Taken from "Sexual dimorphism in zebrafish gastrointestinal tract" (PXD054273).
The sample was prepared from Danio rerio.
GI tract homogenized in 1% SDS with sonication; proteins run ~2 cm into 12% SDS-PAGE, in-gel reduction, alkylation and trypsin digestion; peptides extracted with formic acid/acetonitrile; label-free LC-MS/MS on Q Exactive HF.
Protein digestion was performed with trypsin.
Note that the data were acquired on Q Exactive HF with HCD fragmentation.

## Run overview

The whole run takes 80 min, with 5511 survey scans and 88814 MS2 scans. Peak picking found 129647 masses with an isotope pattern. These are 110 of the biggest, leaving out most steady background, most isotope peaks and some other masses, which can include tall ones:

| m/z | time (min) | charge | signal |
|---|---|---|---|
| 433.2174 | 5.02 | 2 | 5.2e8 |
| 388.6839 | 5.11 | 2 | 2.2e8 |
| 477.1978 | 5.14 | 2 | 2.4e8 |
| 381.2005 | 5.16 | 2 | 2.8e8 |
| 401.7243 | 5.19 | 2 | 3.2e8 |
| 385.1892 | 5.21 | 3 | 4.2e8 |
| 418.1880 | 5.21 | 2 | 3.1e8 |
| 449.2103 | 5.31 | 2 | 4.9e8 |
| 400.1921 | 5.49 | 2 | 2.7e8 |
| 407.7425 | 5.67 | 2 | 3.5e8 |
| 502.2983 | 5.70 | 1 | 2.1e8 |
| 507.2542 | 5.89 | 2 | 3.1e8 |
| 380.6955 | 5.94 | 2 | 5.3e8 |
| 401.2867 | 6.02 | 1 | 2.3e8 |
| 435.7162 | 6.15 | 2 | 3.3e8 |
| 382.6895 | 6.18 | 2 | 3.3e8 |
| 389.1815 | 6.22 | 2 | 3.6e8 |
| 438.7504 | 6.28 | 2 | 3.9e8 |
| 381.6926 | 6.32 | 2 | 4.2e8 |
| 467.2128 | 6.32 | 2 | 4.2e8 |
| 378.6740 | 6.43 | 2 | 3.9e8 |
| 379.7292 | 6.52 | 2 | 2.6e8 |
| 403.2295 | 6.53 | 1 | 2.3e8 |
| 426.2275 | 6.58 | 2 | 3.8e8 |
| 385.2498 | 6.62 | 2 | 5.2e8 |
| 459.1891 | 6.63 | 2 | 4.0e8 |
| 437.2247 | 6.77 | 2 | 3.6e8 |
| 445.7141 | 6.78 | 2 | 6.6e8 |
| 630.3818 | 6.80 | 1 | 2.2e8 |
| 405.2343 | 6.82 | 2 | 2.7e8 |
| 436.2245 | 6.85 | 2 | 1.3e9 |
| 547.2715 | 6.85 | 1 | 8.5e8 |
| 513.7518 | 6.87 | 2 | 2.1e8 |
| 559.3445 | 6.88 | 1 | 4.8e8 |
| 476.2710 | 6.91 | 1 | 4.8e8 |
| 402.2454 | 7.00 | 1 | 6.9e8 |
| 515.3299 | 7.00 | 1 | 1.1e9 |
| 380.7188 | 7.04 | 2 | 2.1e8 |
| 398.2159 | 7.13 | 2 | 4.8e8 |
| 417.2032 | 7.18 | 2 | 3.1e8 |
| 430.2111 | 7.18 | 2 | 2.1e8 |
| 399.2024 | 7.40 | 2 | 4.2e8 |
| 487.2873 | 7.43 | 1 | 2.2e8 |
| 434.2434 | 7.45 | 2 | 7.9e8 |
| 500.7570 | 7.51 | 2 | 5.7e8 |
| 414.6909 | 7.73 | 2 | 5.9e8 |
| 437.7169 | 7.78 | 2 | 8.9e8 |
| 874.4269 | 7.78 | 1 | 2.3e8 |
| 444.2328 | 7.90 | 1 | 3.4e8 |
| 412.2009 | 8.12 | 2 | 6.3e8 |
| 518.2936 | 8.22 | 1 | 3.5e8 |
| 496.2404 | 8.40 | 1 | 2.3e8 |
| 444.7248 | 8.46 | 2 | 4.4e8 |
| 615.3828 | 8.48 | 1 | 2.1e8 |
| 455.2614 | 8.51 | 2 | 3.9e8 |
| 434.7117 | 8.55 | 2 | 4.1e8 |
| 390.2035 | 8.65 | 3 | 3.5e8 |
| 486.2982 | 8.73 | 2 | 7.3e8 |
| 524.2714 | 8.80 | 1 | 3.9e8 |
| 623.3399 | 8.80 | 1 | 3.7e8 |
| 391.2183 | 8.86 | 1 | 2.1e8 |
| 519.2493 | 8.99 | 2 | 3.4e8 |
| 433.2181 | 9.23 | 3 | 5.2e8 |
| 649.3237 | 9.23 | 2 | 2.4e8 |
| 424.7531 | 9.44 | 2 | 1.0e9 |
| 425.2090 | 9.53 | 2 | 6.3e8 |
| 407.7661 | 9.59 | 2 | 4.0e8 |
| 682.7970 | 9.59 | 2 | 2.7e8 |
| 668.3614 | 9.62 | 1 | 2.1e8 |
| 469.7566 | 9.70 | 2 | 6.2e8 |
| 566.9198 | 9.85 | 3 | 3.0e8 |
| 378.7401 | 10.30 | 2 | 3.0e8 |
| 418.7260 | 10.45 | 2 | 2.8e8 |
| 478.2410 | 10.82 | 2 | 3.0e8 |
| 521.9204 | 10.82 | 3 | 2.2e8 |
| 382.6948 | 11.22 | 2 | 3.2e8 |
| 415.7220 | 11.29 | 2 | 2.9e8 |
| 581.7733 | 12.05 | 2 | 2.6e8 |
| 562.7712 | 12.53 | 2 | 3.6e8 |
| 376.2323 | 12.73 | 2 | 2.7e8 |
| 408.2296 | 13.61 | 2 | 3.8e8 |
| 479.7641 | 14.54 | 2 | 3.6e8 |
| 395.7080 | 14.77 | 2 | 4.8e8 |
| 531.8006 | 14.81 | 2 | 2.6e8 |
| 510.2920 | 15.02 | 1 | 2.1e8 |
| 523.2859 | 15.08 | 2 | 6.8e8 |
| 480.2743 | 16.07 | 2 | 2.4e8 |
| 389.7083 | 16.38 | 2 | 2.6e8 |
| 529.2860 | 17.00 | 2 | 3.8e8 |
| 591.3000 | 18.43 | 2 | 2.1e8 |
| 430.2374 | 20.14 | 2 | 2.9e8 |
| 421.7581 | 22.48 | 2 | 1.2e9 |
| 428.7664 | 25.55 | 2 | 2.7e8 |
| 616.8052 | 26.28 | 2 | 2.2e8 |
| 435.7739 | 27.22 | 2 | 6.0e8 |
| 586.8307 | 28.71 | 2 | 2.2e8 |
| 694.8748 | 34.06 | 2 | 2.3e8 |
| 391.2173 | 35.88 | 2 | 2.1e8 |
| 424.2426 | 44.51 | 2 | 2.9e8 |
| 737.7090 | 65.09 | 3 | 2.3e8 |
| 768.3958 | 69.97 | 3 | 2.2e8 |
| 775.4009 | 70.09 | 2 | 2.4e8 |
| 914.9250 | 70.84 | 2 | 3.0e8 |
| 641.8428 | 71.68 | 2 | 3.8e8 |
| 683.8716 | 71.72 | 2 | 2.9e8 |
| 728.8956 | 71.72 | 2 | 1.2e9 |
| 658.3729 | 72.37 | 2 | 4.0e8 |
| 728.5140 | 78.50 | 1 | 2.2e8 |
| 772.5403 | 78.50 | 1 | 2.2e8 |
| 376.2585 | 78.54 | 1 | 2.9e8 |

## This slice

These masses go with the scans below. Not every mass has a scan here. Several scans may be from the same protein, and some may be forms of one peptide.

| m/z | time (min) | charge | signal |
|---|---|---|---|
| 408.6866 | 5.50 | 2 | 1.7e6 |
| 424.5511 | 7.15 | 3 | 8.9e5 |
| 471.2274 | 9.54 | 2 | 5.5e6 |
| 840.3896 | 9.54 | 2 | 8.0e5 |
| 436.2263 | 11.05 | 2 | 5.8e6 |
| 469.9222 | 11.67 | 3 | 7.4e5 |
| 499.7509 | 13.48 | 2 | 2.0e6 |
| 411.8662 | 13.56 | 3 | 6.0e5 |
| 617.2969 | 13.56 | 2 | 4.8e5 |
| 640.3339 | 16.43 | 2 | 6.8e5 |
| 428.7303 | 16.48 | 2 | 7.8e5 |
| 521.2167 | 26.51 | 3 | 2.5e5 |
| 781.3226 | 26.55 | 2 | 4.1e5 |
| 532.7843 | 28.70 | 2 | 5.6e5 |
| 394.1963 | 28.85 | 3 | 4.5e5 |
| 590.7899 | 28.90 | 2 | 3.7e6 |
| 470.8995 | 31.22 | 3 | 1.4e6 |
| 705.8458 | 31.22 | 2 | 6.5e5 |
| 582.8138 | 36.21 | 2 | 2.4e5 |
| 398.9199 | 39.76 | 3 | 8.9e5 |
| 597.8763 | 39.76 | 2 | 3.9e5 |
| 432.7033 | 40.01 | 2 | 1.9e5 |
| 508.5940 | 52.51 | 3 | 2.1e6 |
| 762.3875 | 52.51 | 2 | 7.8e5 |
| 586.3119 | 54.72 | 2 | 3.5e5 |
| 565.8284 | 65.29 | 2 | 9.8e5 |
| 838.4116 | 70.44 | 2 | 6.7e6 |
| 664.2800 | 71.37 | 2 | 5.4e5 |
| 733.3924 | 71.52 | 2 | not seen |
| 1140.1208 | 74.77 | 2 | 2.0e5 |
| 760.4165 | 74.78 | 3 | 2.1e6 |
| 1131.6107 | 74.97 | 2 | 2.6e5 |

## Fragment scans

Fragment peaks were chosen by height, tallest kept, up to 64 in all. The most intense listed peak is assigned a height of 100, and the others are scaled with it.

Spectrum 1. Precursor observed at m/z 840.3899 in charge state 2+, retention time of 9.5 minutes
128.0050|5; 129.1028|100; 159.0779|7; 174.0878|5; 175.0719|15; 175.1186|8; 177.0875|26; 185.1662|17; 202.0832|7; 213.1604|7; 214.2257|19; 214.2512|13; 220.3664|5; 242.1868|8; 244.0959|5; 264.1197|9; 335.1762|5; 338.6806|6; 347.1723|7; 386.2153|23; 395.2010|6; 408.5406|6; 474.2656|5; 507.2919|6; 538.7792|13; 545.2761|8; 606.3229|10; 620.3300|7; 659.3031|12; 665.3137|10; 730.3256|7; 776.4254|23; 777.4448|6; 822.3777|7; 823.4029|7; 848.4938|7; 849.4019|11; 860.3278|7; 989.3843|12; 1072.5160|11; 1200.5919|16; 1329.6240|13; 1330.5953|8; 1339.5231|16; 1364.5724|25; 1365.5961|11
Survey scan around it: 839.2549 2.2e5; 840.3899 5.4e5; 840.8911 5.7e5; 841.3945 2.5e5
Peak identities: y(2) +SA (177.0875), y(3) +S (264.1197), y(15) (1339.5231), b(2) +VL (213.1604), b(12) (1072.5160), b(13) +Q (1200.5919), b(14) +E (1329.6240), b(14)^2 (665.3137), y(2)-H2O (159.0779), a(2) (185.1662), int SGG (202.0832)
Call: VLKPDGSSSSGGQESSSA
Confidence: 0.90
Next best: none found

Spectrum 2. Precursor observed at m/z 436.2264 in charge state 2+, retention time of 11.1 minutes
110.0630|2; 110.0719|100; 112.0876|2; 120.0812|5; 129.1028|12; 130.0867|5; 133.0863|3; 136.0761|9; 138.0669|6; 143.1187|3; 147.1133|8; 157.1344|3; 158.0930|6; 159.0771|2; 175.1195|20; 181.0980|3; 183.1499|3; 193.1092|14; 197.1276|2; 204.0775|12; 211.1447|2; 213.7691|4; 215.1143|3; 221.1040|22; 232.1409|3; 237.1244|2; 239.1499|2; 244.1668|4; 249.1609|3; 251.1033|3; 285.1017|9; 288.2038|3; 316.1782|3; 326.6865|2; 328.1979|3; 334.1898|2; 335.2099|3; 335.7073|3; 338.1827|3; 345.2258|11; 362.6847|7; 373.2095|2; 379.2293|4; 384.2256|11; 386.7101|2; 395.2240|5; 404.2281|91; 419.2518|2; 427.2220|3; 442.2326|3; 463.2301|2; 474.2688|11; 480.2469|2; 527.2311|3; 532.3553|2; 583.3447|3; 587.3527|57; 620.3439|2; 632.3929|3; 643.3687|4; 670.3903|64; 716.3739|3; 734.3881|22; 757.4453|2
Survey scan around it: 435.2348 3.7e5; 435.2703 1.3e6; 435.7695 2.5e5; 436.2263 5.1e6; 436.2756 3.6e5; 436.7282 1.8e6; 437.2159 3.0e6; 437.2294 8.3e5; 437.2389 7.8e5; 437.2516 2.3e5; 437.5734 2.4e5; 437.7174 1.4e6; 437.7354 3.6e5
Peak identities: y(1) +R (175.1195), y(2) +G (232.1409), y(3) +L (345.2258), y(4) +E (474.2688), y(5) +L (587.3527), y(6) +M(+15.99) (734.3881), b(2) +HM(+15.99) (285.1017), b(4) +LE (527.2311), y(1)-NH3 (158.0930), y(2)-NH3 (215.1143), y(3)-NH3 (328.1979), y(6)-CH4SO (670.3903), y(6)-H2O (716.3739), b(2)-CH4SO (221.1040), b(3)-CH4SO (334.1898), b(4)-CH4SO (463.2301), precursor-CH4SO^2 (404.2281), precursor-H2O^2 (427.2220), imm H (110.0719), imm R-NH3 (112.0876)
Call: HM(+15.99)LELGR
Confidence: 0.99
Next best: none found

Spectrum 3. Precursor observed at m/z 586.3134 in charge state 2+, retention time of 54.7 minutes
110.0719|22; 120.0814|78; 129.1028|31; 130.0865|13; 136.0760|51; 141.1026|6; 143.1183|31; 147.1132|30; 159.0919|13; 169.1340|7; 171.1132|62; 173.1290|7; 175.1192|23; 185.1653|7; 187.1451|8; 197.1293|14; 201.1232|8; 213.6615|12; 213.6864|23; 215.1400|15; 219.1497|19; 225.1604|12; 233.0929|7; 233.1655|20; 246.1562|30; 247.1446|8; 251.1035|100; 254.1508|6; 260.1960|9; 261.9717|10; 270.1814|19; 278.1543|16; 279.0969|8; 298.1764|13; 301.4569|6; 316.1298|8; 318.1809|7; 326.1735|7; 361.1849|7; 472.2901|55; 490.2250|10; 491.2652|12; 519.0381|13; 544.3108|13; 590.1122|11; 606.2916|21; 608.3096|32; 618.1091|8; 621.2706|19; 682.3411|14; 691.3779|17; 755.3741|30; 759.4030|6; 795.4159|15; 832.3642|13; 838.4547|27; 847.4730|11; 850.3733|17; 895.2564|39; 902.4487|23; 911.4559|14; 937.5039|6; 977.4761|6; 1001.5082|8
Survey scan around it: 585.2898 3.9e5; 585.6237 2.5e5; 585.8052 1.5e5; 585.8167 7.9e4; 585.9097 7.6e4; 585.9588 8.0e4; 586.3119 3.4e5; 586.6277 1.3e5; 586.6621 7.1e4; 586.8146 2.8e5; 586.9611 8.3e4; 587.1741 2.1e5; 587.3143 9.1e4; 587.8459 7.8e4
Peak identities: y(1) +K (147.1132), y(2) +I (260.1960), y(6) (608.3096), y(7) +F (755.3741), y(8) +F (902.4487), y(9) +V (1001.5082), b(2) +VA (171.1132), b(3) +V (270.1814), y(1)-H2O (129.1028), y(1)-NH3 (130.0865), y(6)-CH4SO (544.3108), y(7)-CH4SO (691.3779), a(2) (143.1183), int AVF (318.1809), imm F (120.0814)
Call: VAVFFGGM(+15.99)SIK
Confidence: 0.99
Next best: none found
Probably co-isolated: LMHQTALLGTAMEDAR (3+), giving y(1) (175.1192), y(2) (246.1562), y(3) (361.1849), y(4) (490.2250), y(5) (621.2706), b(7) (795.4159), y(8) (850.3733)

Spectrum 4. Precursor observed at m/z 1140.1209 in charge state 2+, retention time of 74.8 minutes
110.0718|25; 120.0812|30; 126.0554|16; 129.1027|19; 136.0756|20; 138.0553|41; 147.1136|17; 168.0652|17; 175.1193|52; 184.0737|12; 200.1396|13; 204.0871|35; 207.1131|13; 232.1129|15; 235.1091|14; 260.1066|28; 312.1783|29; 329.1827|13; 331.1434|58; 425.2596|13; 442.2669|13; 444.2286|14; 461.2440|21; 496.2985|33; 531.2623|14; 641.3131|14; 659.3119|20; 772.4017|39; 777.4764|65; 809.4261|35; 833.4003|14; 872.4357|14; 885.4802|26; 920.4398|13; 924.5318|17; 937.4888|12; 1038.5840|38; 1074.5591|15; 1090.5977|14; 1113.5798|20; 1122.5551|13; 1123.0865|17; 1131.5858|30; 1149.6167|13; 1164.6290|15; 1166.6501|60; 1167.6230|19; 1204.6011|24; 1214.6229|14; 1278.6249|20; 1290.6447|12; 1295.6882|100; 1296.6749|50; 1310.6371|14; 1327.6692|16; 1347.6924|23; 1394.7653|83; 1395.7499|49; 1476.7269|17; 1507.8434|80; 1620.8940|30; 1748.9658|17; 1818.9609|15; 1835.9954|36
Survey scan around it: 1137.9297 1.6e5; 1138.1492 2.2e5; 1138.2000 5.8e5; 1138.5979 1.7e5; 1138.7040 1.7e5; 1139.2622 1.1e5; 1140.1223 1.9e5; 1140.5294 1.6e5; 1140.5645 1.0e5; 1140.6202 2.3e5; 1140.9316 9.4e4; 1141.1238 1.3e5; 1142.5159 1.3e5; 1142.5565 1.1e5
Peak identities: y(1) +R (175.1193), y(2) +H (312.1783), y(3) +I (425.2596), y(4) +A (496.2985), y(7) +PAI (777.4764), y(8) +F (924.5318), y(9) +N (1038.5840), y(10) +Q (1166.6501), y(11) +E (1295.6882), y(12) +V (1394.7653), y(13) +L (1507.8434), y(14) +L (1620.8940), y(15) +Q (1748.9658), y(16) +S (1835.9954), b(2) +C(+57.02)V (260.1066), b(3) +A (331.1434), b(4) +L (444.2286), b(5) +S (531.2623), b(6) +Q (659.3119), b(7) +L (772.4017), b(8) +L (885.4802), b(10) +VE (1113.5798), y(10)-NH3 (1149.6167), y(16)-NH3 (1818.9609), b(6)-H2O (641.3131), a(2) (232.1129), precursor-NH3^2 (1131.5858), int LSQ (329.1827), int LSQL (442.2669), imm H (110.0718), imm F (120.0812)
Call: C(+57.02)VALSQLLVEQNFPAIAIHR
Confidence: 0.99
Next best: none found

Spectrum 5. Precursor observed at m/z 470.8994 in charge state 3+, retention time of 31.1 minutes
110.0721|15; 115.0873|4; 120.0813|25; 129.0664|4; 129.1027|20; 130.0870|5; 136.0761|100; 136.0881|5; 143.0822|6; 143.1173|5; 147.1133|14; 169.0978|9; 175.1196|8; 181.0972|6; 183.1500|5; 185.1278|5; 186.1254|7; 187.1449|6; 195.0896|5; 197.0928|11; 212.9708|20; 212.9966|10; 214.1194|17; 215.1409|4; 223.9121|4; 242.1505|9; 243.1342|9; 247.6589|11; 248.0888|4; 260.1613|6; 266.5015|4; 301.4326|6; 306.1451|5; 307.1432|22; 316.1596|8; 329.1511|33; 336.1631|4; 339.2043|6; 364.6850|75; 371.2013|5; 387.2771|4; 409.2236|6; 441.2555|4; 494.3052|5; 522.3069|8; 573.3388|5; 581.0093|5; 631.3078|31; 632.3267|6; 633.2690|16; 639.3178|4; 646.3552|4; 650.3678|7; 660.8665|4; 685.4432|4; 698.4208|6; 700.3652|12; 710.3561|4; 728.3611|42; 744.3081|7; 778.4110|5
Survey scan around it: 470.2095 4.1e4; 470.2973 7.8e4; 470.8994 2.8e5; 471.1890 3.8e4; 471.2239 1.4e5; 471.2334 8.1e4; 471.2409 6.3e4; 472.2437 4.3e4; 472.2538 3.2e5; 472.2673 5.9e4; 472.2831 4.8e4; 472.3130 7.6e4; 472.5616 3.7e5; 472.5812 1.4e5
Peak identities: y(1) +K (147.1133), y(2) +C(+57.02) (307.1432), y(4) +YY (633.2690), b(2) +TL (215.1409), b(4) +HG (409.2236), b(5) +L (522.3069), b(6) +Q (650.3678), b(7) +Q (778.4110), y(1)-H2O (129.1027), y(1)-NH3 (130.0870), y(5)-NH3 (744.3081), a(2) (187.1449), imm H (110.0721), imm Y (136.0761)
Call: TLHGLQQYYC(+57.02)K
Confidence: 0.99
Next best: none found

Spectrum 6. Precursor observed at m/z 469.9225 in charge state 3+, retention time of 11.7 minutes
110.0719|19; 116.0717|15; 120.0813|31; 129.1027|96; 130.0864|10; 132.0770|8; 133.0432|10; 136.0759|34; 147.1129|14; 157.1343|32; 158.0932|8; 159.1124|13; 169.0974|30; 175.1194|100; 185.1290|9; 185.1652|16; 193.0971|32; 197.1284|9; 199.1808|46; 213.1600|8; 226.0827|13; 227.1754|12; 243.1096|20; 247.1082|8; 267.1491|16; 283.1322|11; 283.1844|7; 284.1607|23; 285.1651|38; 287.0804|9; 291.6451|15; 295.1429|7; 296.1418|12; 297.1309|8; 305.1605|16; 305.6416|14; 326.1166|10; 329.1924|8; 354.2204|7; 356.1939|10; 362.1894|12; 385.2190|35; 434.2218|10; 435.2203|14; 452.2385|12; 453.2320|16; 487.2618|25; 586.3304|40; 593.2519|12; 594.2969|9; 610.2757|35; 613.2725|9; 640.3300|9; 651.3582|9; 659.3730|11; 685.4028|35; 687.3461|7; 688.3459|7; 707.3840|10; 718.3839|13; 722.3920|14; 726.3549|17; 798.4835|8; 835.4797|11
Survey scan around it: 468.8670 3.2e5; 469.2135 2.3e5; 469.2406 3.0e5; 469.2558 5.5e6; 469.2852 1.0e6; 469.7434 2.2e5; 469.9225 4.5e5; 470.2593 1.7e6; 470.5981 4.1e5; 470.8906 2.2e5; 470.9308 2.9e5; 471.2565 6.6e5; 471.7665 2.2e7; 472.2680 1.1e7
Peak identities: y(1) +R (175.1194), y(3) +PG (329.1924), y(5) +GT (487.2618), y(6) +V (586.3304), y(7) +V (685.4028), y(8) +I (798.4835), y(12)^2 (640.3300), b(5) (610.2757), b(5)^2 (305.6416), y(1)-NH3 (158.0932), b(5)-NH3 (593.2519), b(5)-NH3^2 (297.1309), imm H (110.0719), imm C(cam) (133.0432)
Call: KSC(+57.02)PHIVVGTPGR
Confidence: 0.99
Next best: none found

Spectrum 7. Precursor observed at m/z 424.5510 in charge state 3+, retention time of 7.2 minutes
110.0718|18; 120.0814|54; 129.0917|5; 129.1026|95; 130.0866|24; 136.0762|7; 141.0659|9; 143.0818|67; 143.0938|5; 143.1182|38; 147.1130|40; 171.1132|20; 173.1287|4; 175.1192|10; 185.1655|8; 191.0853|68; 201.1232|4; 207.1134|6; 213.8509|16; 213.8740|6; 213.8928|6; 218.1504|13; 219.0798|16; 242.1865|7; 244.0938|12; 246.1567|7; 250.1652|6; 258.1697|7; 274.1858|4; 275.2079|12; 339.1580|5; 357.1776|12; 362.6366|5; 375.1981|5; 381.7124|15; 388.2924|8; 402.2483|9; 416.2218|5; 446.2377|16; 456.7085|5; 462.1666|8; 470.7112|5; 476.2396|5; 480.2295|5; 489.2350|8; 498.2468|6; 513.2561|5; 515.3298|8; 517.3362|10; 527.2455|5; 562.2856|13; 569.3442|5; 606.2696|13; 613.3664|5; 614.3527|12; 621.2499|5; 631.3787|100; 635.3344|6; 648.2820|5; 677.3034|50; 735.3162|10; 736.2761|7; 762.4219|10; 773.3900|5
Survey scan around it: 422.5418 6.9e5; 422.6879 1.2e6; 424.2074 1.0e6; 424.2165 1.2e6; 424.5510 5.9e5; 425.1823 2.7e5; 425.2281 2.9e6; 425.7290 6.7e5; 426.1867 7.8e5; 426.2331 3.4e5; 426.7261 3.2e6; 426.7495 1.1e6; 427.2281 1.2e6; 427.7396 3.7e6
Peak identities: y(1) +K (147.1130), y(2) +A (218.1504), y(5) +THL (569.3442), y(8)^2 +EC(+57.02)H (498.2468), y(9)^2 +K (562.2856), y(9)^3 (375.1981), b(7)^2 (470.7112), b(8)^2 +L (527.2455), y(1)-H2O (129.1026), y(1)-NH3 (130.0866), y(2)-NH3 (201.1232), y(8)-H2O^2 (489.2350), imm H (110.0718), imm F (120.0814)
Call: FKEC(+57.02)HTHLAK via the M+1 peak
Confidence: 0.99
Next best: none found

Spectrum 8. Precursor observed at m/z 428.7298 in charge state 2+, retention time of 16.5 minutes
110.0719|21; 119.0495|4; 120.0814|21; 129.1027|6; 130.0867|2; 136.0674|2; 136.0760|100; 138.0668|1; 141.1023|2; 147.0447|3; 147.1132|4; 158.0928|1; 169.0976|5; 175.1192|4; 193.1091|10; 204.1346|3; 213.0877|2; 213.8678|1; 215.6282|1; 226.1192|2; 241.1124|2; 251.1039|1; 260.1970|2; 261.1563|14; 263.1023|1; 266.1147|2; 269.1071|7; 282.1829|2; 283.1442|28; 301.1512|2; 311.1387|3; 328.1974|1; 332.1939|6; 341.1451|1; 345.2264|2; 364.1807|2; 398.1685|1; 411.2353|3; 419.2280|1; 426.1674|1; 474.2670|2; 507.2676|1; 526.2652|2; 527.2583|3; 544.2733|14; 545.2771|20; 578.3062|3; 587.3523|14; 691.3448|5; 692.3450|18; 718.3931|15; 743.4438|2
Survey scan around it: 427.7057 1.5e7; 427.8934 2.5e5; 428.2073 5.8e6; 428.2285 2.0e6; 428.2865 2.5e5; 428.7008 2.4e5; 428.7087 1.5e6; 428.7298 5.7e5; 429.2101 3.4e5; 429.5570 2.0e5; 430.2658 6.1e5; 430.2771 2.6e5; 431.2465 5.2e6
Peak identities: y(1) +R (175.1192), y(3) +LG (345.2264), y(4) +E (474.2670), y(5) +L (587.3523), y(6) +M (718.3931), b(2) +HM (269.1071), y(1)-NH3 (158.0928), y(3)-NH3 (328.1974), b(3)-H2O (364.1807), a(2) (241.1124), precursor-H2O^2 (419.2280), imm H (110.0719)
Call: HMLELGR via the M+1 peak
Confidence: 0.99
Next best: none found

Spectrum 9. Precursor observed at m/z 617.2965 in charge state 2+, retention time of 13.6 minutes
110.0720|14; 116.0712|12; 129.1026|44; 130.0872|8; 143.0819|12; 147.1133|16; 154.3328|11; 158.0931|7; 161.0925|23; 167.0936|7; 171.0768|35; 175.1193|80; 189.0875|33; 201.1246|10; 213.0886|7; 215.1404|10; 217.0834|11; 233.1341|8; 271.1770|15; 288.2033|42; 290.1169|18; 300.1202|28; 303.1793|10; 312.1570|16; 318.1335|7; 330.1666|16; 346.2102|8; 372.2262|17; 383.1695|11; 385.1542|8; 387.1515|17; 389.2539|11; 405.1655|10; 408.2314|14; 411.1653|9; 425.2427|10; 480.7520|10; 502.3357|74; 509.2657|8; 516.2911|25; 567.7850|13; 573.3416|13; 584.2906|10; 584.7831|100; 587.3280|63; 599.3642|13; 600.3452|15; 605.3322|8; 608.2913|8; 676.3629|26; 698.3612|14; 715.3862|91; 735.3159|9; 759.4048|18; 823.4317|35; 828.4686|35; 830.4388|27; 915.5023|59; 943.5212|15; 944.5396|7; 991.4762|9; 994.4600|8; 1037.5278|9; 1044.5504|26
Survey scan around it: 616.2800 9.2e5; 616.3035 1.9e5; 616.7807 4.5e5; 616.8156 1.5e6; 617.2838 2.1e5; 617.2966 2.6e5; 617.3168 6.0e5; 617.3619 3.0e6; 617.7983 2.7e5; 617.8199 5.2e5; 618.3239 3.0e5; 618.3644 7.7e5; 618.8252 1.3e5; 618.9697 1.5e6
Peak identities: y(1) +R (175.1193), y(2) +I (288.2033), y(3) +T (389.2539), y(5) +SE (605.3322), y(6) +A (676.3629), y(7) +F (823.4317), y(8)^2 +H (480.7520), y(9)^2 +G (509.2657), b(2) +SE (217.0834), b(4) +GH (411.1653), y(1)-NH3 (158.0931), y(2)-NH3 (271.1770), y(3)-NH3 (372.2262), y(5)-H2O (587.3280), y(6)-NH3^2 (330.1666), a(2) (189.0875), a(4) (383.1695), precursor-H2O^2 (608.2913), int SET-H2O (300.1202), int SET (318.1335), imm H (110.0720)
Call: SEGHFASETIR
Confidence: 0.99
Next best: none found

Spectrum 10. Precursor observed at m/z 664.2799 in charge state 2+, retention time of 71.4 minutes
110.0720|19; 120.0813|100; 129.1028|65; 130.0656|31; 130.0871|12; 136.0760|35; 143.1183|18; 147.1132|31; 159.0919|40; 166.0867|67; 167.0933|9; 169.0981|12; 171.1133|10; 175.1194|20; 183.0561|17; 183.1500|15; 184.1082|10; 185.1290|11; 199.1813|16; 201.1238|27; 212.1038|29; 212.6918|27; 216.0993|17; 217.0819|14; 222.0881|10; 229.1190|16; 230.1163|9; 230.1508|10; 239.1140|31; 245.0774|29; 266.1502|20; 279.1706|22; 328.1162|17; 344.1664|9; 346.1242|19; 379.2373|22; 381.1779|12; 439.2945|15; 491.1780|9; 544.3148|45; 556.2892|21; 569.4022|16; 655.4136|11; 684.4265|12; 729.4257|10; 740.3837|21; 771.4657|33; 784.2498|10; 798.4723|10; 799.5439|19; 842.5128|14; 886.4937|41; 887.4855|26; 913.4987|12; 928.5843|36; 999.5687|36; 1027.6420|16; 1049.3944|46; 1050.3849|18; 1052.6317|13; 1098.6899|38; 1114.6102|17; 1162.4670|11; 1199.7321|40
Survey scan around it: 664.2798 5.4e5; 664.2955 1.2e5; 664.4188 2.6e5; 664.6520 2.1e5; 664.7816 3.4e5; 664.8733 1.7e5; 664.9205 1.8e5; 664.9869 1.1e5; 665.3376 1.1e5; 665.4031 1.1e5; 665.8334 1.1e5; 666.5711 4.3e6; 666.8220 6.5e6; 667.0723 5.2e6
Peak identities: y(1) +F (166.0867), y(2) +L (279.1706), y(5) +PPA (544.3148), b(2) +DE (245.0774), b(3) +T (346.1242), b(6) +YC(+57.02)D (784.2498), b(9) +PPA (1049.3944), b(10) +L (1162.4670), b(3)-H2O (328.1162), b(4)-H2O (491.1780), a(2) (217.0819), int PPA (266.1502), int PPAL (379.2373), int DPPA (381.1779), imm F (120.0813), imm Y (136.0760)
Call: DETYC(+57.02)DPPALF
Confidence: 0.99
Next best: none found

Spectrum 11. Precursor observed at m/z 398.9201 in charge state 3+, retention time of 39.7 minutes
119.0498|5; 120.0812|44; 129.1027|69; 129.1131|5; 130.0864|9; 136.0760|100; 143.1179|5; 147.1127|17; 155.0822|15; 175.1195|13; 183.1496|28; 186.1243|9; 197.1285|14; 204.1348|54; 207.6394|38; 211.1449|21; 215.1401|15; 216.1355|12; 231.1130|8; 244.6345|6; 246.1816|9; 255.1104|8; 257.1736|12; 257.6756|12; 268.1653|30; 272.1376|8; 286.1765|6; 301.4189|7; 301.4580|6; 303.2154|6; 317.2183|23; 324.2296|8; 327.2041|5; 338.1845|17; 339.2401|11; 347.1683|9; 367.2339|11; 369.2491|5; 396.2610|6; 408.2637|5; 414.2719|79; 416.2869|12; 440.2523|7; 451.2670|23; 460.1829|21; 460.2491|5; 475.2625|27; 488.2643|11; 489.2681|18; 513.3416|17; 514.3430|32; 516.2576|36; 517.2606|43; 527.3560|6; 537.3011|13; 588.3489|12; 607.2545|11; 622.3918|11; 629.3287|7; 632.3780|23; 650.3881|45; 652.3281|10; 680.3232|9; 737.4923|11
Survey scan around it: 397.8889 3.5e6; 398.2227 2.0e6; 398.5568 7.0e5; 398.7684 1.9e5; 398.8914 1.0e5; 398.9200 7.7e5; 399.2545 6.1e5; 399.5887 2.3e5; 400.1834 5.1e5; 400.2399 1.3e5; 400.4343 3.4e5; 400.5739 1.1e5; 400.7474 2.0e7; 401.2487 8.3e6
Peak identities: y(1) +K (147.1127), y(2) +G (204.1348), y(3) +L (317.2183), y(4) +P (414.2719), y(4)^2 (207.6394), y(5) +L (527.3560), y(7) +PL (737.4923), y(7)^2 (369.2491), y(1)-H2O (129.1027), y(1)-NH3 (130.0864), y(2)-H2O (186.1243), y(4)-H2O (396.2610), b(4)-H2O (440.2523), b(5)-H2O (537.3011), b(6)-H2O (650.3881), a(2) (215.1401), int PLG (268.1653), int PLL (324.2296), int KPL (339.2401)
Call: ELSKPLLPLGK
Confidence: 0.99
Next best: none found

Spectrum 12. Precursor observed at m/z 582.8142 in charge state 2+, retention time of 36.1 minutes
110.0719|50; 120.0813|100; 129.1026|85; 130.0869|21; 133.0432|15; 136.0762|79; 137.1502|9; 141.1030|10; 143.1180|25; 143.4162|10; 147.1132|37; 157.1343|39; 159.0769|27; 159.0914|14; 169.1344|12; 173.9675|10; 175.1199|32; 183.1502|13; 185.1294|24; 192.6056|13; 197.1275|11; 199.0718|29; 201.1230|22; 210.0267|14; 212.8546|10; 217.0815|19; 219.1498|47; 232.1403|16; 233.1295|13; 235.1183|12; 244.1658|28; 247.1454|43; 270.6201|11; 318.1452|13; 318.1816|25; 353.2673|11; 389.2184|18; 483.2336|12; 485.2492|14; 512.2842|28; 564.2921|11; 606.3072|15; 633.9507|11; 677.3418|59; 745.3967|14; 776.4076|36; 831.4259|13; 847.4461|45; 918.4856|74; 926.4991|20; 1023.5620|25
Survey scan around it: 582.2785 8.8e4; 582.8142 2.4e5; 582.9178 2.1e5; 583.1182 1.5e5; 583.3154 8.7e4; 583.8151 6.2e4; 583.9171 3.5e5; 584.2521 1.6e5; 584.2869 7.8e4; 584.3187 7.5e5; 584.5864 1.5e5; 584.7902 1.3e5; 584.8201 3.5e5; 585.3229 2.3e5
Peak identities: y(1) +R (175.1199), y(5) (606.3072), y(6) +A (677.3418), y(7) +V (776.4076), y(8) +A (847.4461), y(9) +A (918.4856), b(2) +VF (247.1454), b(3) +A (318.1816), b(4) +A (389.2184), a(2) (219.1498), imm F (120.0813), imm C(cam) (133.0432)
Call: VFAAVAC(+57.02)TVAR
Confidence: 0.99
Next best: none found

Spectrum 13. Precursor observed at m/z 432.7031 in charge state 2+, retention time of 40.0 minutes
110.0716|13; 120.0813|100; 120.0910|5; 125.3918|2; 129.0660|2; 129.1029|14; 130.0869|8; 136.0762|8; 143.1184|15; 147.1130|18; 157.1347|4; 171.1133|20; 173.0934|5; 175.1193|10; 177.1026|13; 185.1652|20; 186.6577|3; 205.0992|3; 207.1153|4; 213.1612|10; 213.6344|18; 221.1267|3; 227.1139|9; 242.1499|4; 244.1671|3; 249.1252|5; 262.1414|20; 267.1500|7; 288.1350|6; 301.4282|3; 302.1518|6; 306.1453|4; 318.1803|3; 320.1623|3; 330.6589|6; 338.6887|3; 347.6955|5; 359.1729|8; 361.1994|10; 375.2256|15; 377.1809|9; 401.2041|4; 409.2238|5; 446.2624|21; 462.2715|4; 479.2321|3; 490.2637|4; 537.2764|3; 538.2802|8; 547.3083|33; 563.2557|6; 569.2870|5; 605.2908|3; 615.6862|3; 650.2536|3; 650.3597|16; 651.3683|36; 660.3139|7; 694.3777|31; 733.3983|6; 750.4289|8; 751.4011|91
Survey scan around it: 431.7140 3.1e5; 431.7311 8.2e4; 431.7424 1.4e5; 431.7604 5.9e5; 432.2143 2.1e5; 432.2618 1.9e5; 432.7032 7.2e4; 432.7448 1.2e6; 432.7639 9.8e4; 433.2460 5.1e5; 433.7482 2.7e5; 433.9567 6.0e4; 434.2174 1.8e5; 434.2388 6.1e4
Peak identities: no assignments
Call: none found
Part of the spectrum fits: LGFTALDK (2+), giving y(1) (147.1130), b(2) (171.1133), y(2) (262.1414), b(3) (318.1803), y(3) (375.2256), y(4) (446.2624), b(5) (490.2637), y(5) (547.3083), y(6) (694.3777), y(7) (751.4011)

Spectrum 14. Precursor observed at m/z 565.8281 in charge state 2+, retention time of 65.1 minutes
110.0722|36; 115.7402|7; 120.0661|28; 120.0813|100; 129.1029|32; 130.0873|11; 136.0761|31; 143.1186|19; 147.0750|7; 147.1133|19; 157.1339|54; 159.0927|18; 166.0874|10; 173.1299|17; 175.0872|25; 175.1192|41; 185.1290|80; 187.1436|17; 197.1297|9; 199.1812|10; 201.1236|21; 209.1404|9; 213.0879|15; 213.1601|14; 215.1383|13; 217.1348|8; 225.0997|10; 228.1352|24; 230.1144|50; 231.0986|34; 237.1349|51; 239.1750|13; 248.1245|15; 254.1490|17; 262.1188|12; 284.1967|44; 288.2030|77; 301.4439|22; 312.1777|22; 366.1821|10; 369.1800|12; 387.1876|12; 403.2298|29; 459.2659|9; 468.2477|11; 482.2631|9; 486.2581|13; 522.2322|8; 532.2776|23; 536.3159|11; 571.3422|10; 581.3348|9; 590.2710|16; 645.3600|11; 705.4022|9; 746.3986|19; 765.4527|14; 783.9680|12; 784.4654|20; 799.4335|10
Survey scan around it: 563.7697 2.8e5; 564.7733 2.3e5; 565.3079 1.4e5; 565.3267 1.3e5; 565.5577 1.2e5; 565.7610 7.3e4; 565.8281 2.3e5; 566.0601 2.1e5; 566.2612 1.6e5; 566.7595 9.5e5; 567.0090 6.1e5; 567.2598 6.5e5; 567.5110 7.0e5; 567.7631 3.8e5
Peak identities: no assignments
Call: no peptide assigned

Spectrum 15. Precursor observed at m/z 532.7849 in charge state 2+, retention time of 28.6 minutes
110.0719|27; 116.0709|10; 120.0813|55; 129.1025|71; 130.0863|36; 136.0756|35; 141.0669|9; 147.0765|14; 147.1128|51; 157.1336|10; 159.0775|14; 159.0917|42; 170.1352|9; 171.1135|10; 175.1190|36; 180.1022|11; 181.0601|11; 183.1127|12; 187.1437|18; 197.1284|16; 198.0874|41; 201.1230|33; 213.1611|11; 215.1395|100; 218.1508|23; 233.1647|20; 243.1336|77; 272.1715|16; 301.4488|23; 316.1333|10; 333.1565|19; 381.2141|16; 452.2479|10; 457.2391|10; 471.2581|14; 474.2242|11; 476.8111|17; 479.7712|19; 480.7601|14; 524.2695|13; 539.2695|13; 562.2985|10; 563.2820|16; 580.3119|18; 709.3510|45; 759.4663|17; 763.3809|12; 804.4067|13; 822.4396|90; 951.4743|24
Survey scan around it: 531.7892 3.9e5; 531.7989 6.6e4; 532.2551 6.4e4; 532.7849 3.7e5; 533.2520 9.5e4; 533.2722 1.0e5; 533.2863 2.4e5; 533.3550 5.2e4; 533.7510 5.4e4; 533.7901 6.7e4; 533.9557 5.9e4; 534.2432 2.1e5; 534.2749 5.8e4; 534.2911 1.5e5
Peak identities: y(1) +K (147.1128), y(2) +A (218.1508), y(3) +Y (381.2141), y(4) +A (452.2479), y(5) +Q (580.3119), y(6) +E (709.3510), y(7) +I (822.4396), y(8) +E (951.4743), b(2) +LE (243.1336), y(1)-H2O (129.1025), y(1)-NH3 (130.0863), y(2)-NH3 (201.1230), y(5)-NH3 (563.2820), a(2) (215.1395), precursor-NH3^2 (524.2695), imm Y (136.0756)
Call: LEIEQAYAK
Confidence: 0.99
Next best: none found

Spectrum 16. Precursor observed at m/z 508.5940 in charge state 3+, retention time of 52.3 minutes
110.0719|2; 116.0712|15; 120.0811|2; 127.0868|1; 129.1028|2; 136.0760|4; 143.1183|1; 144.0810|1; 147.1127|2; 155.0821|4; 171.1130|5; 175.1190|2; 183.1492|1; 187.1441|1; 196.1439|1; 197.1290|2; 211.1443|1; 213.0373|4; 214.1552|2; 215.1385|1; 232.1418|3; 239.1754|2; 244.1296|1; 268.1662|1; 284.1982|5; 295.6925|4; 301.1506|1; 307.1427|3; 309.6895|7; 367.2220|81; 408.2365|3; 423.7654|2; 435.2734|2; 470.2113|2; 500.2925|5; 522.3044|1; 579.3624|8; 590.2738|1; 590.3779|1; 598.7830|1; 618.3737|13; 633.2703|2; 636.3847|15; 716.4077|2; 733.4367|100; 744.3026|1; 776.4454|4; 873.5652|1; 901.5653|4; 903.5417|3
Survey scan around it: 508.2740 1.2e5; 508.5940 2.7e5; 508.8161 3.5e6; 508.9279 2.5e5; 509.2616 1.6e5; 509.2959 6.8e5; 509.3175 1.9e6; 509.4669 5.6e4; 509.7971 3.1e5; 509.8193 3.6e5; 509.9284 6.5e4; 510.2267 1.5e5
Relative to scan 5, this peptide measures about 113.08 Da heavier. Shared peaks include scan 5's y(1), y(2) and y(4). Moved by the same mass: scan 5's b(4) to 522.3044 (b(5) here).
Peak identities: y(1) +K (147.1127), y(2) +C(+57.02) (307.1427), y(3) +Y (470.2113), y(4) +Y (633.2703), y(9)^2 (598.7830), b(2) +LT (215.1385), b(5) +LHG (522.3044), y(1)-H2O (129.1028), y(5)-NH3 (744.3026), y(9)-NH3^2 (590.2738), b(2)-H2O (197.1290), a(2) (187.1441), imm H (110.0719), imm Y (136.0760)
Call: LTLHGLQQYYC(+57.02)K
Confidence: 0.90
Next best: none found

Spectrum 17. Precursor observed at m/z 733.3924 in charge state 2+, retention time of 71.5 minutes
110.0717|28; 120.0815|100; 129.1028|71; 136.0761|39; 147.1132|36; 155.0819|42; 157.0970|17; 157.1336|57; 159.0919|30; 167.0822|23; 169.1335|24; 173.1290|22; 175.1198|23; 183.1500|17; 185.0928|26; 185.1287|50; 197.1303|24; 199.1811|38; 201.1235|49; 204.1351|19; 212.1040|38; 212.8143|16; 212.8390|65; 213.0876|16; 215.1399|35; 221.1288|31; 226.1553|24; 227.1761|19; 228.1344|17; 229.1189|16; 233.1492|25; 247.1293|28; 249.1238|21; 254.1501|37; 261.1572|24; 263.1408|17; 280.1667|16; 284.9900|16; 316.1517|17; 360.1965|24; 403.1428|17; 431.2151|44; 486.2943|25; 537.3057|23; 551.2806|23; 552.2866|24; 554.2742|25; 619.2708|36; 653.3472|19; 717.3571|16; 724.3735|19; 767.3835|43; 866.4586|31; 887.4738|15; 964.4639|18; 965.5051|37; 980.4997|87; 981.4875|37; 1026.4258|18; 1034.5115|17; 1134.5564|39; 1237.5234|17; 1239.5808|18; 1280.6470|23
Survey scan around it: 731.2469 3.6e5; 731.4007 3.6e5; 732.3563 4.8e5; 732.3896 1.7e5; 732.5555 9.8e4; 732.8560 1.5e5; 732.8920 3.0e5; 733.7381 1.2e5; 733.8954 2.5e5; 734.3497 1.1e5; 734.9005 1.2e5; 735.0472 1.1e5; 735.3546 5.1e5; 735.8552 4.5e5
Peak identities: y(2) +LT (233.1492), y(5) +PGV (486.2943), b(2) +VP (197.1303), b(3) +G (254.1501), b(5) +WN (554.2742), b(6) +V (653.3472), b(7) +N (767.3835), b(8) +V (866.4586), b(9) +N (980.4997), b(11) +PG (1134.5564), y(2)-H2O (215.1399), a(2) (169.1335), a(3) (226.1553), imm W (159.0919)
Call: VPGWNVNVNPGVLT
Confidence: 0.99
Next best: none found

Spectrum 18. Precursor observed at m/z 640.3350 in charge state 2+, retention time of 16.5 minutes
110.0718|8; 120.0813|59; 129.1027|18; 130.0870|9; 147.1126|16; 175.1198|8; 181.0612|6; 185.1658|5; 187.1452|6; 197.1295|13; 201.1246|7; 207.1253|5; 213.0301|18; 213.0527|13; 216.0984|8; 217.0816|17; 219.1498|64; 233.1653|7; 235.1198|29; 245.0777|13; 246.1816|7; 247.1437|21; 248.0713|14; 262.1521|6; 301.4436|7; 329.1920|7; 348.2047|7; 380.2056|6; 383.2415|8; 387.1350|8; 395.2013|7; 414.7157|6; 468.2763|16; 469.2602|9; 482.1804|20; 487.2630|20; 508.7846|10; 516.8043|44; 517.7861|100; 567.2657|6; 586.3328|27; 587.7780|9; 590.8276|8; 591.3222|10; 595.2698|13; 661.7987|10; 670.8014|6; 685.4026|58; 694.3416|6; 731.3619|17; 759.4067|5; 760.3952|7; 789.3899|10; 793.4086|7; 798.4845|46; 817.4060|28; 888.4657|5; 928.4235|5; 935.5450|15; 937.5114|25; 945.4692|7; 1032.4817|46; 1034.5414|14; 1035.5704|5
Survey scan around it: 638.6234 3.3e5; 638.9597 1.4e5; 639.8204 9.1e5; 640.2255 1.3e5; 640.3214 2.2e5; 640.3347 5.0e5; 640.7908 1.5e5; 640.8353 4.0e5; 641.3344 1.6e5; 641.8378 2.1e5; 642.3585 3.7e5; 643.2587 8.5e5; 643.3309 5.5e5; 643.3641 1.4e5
Relative to scan 6, this peptide measures about 128.09 Da lighter. Recurring here: that scan's y(1), y(3), y(5), y(6), y(7) and y(8). Shifted by that mass: that scan's b(5) to 482.1804 (b(4) here).
Peak identities: y(1) +R (175.1198), y(3) +PG (329.1920), y(5) +GT (487.2630), y(6) +V (586.3328), y(7) +V (685.4026), y(8) +I (798.4845), y(9) +H (935.5450), y(9)^2 (468.2763), y(10)^2 +P (516.8043), b(2) +SC(+57.02) (248.0713), b(4) +PH (482.1804), b(5) +I (595.2698), b(6) +V (694.3416), b(7) +V (793.4086), y(5)-H2O (469.2602), int PHI (348.2047), imm H (110.0718)
Call: SC(+57.02)PHIVVGTPGR
Confidence: 0.99
Next best: none found

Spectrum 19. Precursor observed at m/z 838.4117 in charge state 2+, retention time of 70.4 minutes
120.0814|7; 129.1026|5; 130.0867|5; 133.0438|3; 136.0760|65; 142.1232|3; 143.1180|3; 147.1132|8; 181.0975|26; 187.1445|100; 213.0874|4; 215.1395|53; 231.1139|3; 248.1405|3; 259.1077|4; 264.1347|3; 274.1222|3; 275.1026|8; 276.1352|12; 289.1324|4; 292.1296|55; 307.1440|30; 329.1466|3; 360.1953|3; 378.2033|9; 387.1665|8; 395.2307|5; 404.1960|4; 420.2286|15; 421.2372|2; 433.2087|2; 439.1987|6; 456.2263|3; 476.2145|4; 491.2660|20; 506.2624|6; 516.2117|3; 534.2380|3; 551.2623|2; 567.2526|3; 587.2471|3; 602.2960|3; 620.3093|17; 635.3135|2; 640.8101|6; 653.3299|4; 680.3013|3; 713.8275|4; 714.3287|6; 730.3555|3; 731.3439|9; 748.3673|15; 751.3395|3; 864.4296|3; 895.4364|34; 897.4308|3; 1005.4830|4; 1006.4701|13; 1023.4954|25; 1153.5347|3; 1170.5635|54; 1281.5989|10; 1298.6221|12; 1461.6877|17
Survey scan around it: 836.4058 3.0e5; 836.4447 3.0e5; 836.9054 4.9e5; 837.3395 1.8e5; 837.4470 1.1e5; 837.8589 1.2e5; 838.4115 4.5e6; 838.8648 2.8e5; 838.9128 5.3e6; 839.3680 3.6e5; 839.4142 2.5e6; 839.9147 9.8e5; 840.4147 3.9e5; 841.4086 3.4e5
Peak identities: y(1) +K (147.1132), y(2) +C(+57.02) (307.1440), y(3) +L (420.2286), y(4) +A (491.2660), y(5) +E (620.3093), y(6) +Q (748.3673), y(7) +F (895.4364), y(8) +Q (1023.4954), y(9) +F (1170.5635), y(10) +Q (1298.6221), y(11) +Y (1461.6877), y(11)^2 (731.3439), b(2) +TI (215.1395), b(3) +Y (378.2033), b(4) +Q (506.2624), b(5) +F (653.3299), y(1)-H2O (129.1026), y(1)-NH3 (130.0867), y(2)-H2O (289.1324), y(5)-H2O (602.2960), y(6)-H2O (730.3555), y(8)-H2O (1005.4830), y(8)-NH3 (1006.4701), y(9)-NH3 (1153.5347), y(10)-NH3 (1281.5989), y(10)-H2O^2 (640.8101), b(3)-H2O (360.1953), a(2) (187.1445), int QF-CO (248.1405), int YQ-CO (264.1347), int LC(+57.02) (274.1222), int QF (276.1352), int YQ (292.1296), int QEA (329.1466), int QFQ (404.1960), int YQF (439.1987), int FQEA (476.2145), int QFQF (551.2623), imm F (120.0814), imm C(cam) (133.0438), imm Y (136.0760)
Call: TIYQFQFQEALC(+57.02)K
Confidence: 0.99
Next best: none found

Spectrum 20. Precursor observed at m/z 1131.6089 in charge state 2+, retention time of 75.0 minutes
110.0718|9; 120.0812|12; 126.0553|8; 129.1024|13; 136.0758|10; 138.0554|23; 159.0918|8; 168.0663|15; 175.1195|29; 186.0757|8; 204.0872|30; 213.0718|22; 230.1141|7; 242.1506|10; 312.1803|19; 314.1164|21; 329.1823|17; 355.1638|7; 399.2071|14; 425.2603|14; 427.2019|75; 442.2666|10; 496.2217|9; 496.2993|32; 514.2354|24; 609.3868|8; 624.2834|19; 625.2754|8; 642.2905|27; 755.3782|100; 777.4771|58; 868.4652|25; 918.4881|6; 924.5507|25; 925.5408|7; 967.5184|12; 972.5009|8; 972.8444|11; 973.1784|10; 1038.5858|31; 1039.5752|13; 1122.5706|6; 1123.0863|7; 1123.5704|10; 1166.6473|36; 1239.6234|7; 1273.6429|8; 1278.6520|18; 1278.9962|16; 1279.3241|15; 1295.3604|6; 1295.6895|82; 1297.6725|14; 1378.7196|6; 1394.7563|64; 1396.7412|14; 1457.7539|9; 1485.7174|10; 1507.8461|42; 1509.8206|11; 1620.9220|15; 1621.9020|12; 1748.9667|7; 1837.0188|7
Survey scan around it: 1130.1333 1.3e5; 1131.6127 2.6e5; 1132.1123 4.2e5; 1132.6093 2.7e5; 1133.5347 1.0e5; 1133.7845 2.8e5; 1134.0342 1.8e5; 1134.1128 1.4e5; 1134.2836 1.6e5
Against scan 4, this peptide measures about 17.02 Da lighter. Recurring here: that scan's y(8), y(9), y(10), y(11), y(12), y(13), y(14) and y(15). Shifted by that mass: scan 4's b(3) to 314.1164, b(4) to 427.2019, b(5) to 514.2354, b(6) to 642.2905, b(7) to 755.3782.
Peak identities: y(1) +R (175.1195), y(2) +H (312.1803), y(3) +I (425.2603), y(4) +A (496.2993), y(5) +I (609.3868), y(7) +PA (777.4771), y(8) +F (924.5507), y(9) +N (1038.5858), y(10) +Q (1166.6473), y(11) +E (1295.6895), y(12) +V (1394.7563), y(13) +L (1507.8461), y(14) +L (1620.9220), y(15) +Q (1748.9667), b(3) +C(+39.99)VA (314.1164), b(4) +L (427.2019), b(5) +S (514.2354), b(6) +Q (642.2905), b(7) +L (755.3782), b(8) +L (868.4652), b(9) +V (967.5184), y(11)-NH3 (1278.6520), b(5)-H2O (496.2217), b(6)-H2O (624.2834), b(6)-NH3 (625.2754), a(4) (399.2071), precursor-NH3^2 (1123.0863), int QL (242.1506), int LSQ (329.1823), int LSQL (442.2666), imm H (110.0718), imm F (120.0812)
Call: C(+39.99)VALSQLLVEQNFPAIAIHR
Confidence: 0.70
Next best: another sequence or form (prob. 0.30)

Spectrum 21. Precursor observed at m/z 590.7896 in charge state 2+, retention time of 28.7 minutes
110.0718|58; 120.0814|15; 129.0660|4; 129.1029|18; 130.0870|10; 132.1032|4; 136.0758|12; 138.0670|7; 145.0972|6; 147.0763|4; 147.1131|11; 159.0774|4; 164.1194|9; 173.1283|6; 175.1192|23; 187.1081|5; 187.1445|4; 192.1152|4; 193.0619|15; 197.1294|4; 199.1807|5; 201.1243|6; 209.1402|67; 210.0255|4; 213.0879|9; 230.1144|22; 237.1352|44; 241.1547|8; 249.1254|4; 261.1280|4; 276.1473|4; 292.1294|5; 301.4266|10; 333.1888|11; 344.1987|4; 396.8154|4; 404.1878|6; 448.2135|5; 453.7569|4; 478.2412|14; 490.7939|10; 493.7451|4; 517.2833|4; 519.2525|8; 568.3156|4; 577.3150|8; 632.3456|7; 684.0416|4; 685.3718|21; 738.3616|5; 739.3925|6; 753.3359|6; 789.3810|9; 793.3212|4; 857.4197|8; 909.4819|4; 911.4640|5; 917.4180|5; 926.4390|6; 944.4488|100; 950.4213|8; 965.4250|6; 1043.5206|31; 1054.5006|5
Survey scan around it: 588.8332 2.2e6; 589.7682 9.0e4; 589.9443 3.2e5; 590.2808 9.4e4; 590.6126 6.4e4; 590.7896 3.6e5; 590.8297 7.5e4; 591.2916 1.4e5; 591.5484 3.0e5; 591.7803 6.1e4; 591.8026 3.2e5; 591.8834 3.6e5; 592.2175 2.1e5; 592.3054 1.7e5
Peak identities: y(1) +R (175.1192), y(5) (685.3718), y(7) +GD (857.4197), y(8) +S (944.4488), y(9) +V (1043.5206), b(2) +HV (237.1352), y(8)-H2O (926.4390), a(2) (209.1402), int VS (187.1081), imm H (110.0718), imm F (120.0814), imm Y (136.0758)
Call: HVSGDYSFIR
Confidence: 0.99
Next best: none found

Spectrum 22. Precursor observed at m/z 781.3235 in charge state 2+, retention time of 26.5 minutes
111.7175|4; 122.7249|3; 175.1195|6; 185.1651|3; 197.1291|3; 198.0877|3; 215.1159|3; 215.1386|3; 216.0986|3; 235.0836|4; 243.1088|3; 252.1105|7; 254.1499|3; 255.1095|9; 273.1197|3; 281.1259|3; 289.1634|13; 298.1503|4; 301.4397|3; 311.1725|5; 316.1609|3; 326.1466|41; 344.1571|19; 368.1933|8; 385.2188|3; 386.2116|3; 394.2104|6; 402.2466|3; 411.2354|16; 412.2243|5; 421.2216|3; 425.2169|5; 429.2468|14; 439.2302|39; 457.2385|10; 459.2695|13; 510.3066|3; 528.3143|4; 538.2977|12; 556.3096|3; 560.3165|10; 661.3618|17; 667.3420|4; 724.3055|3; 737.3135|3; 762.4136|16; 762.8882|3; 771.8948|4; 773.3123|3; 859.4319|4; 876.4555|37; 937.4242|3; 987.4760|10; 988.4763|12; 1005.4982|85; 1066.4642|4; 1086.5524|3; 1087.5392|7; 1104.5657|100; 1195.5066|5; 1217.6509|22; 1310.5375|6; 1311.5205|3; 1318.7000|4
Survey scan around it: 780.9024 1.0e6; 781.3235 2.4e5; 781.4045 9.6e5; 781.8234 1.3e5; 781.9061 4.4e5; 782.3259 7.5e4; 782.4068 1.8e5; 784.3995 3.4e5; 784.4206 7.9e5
Peak identities: y(1) +R (175.1195), y(5) (737.3135), y(7) +SL (937.4242), y(8) +E (1066.4642), y(9) +E (1195.5066), y(10) +D (1310.5375), y(11)^2 +H (724.3055), b(2) +NH (252.1105), b(2)-NH3 (235.0836)
Call: NHDEESLEC(+57.02)LC(+57.02)R
Confidence: 0.90
Next best: none found
Probably co-isolated: AGGGTIVENTTTGINR (2+), giving b(4) (243.1088), y(2) (289.1634), b(5) (344.1571), y(3) (402.2466), b(6) (457.2385), y(4) (459.2695), b(7) (556.3096), y(5) (560.3165), y(6) (661.3618), y(7) (762.4136), y(8) (876.4555), y(9) (1005.4982), y(10) (1104.5657), y(11) (1217.6509), y(12) (1318.7000)

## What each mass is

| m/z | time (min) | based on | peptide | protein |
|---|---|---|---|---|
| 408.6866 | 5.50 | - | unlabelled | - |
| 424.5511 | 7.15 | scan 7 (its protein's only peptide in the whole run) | FKEC(+57.02)HTHLAK via the M+1 peak | irgf3 (rests on one peptide) |
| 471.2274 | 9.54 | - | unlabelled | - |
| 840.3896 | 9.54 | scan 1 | VLKPDGSSSSGGQESSSA | igic1s1 |
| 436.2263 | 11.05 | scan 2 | HM(+15.99)LELGR | ace2 |
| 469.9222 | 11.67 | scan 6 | KSC(+57.02)PHIVVGTPGR | ddx39ab |
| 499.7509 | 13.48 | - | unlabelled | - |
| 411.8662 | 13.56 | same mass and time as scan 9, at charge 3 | SEGHFASETIR | sptan1 |
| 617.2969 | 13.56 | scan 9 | SEGHFASETIR | sptan1 |
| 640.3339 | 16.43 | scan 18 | SC(+57.02)PHIVVGTPGR | ddx39ab |
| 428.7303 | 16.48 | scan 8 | HMLELGR via the M+1 peak | ace2 |
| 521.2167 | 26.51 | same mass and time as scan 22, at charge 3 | NHDEESLEC(+57.02)LC(+57.02)R | eif4g1b |
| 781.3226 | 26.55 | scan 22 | NHDEESLEC(+57.02)LC(+57.02)R | eif4g1b |
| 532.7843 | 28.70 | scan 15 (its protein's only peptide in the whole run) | LEIEQAYAK | fnbp1l (rests on one peptide) |
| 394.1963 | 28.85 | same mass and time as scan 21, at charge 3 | HVSGDYSFIR | ace2 |
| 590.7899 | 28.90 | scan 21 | HVSGDYSFIR | ace2 |
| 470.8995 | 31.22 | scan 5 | TLHGLQQYYC(+57.02)K | ddx39ab |
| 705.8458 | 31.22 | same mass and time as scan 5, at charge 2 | TLHGLQQYYC(+57.02)K | ddx39ab |
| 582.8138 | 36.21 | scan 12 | VFAAVAC(+57.02)TVAR | tgm2b |
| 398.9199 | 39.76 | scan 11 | ELSKPLLPLGK | eif4g1b |
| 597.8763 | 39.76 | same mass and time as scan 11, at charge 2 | ELSKPLLPLGK | eif4g1b |
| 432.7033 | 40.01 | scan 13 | unlabelled | - |
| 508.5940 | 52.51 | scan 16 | LTLHGLQQYYC(+57.02)K | ddx39ab |
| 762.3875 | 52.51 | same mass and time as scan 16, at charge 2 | LTLHGLQQYYC(+57.02)K | ddx39ab |
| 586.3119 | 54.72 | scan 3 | VAVFFGGM(+15.99)SIK | ddx39ab |
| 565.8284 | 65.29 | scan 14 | unlabelled | - |
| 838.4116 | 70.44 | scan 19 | TIYQFQFQEALC(+57.02)K | ace2 |
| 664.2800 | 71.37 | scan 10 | DETYC(+57.02)DPPALF | ace2 |
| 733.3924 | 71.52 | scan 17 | VPGWNVNVNPGVLT | ace2 |
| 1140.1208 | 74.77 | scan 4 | C(+57.02)VALSQLLVEQNFPAIAIHR | ddx39ab |
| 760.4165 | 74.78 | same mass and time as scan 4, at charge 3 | C(+57.02)VALSQLLVEQNFPAIAIHR | ddx39ab |
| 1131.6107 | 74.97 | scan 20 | C(+39.99)VALSQLLVEQNFPAIAIHR (uncertain) | ddx39ab, if the peptide is right |

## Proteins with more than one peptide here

- Scans 2, 8, 10, 17, 19 and 21: 5 peptides of Angiotensin-converting enzyme (ace2, E7F9E5). These scans cover residues 493-513, 518-530, 555-561 and 604-617 of its 818 residues.
- Scans 3, 4, 5, 6, 16 and 18: 6 peptides of RNA helicase (ddx39ab, Q803W0). These scans cover residues 144-154, 162-174, 256-267 and 299-318 of its 427 residues. Scan 20 may belong here too.
- Scans 11 and 22: 2 peptides of Eukaryotic translation initiation factor 4 gamma 1-like isoform X1 (eif4g1b, A0AC58HE06). These scans cover residues 987-998 and 1453-1463 of its 1693 residues.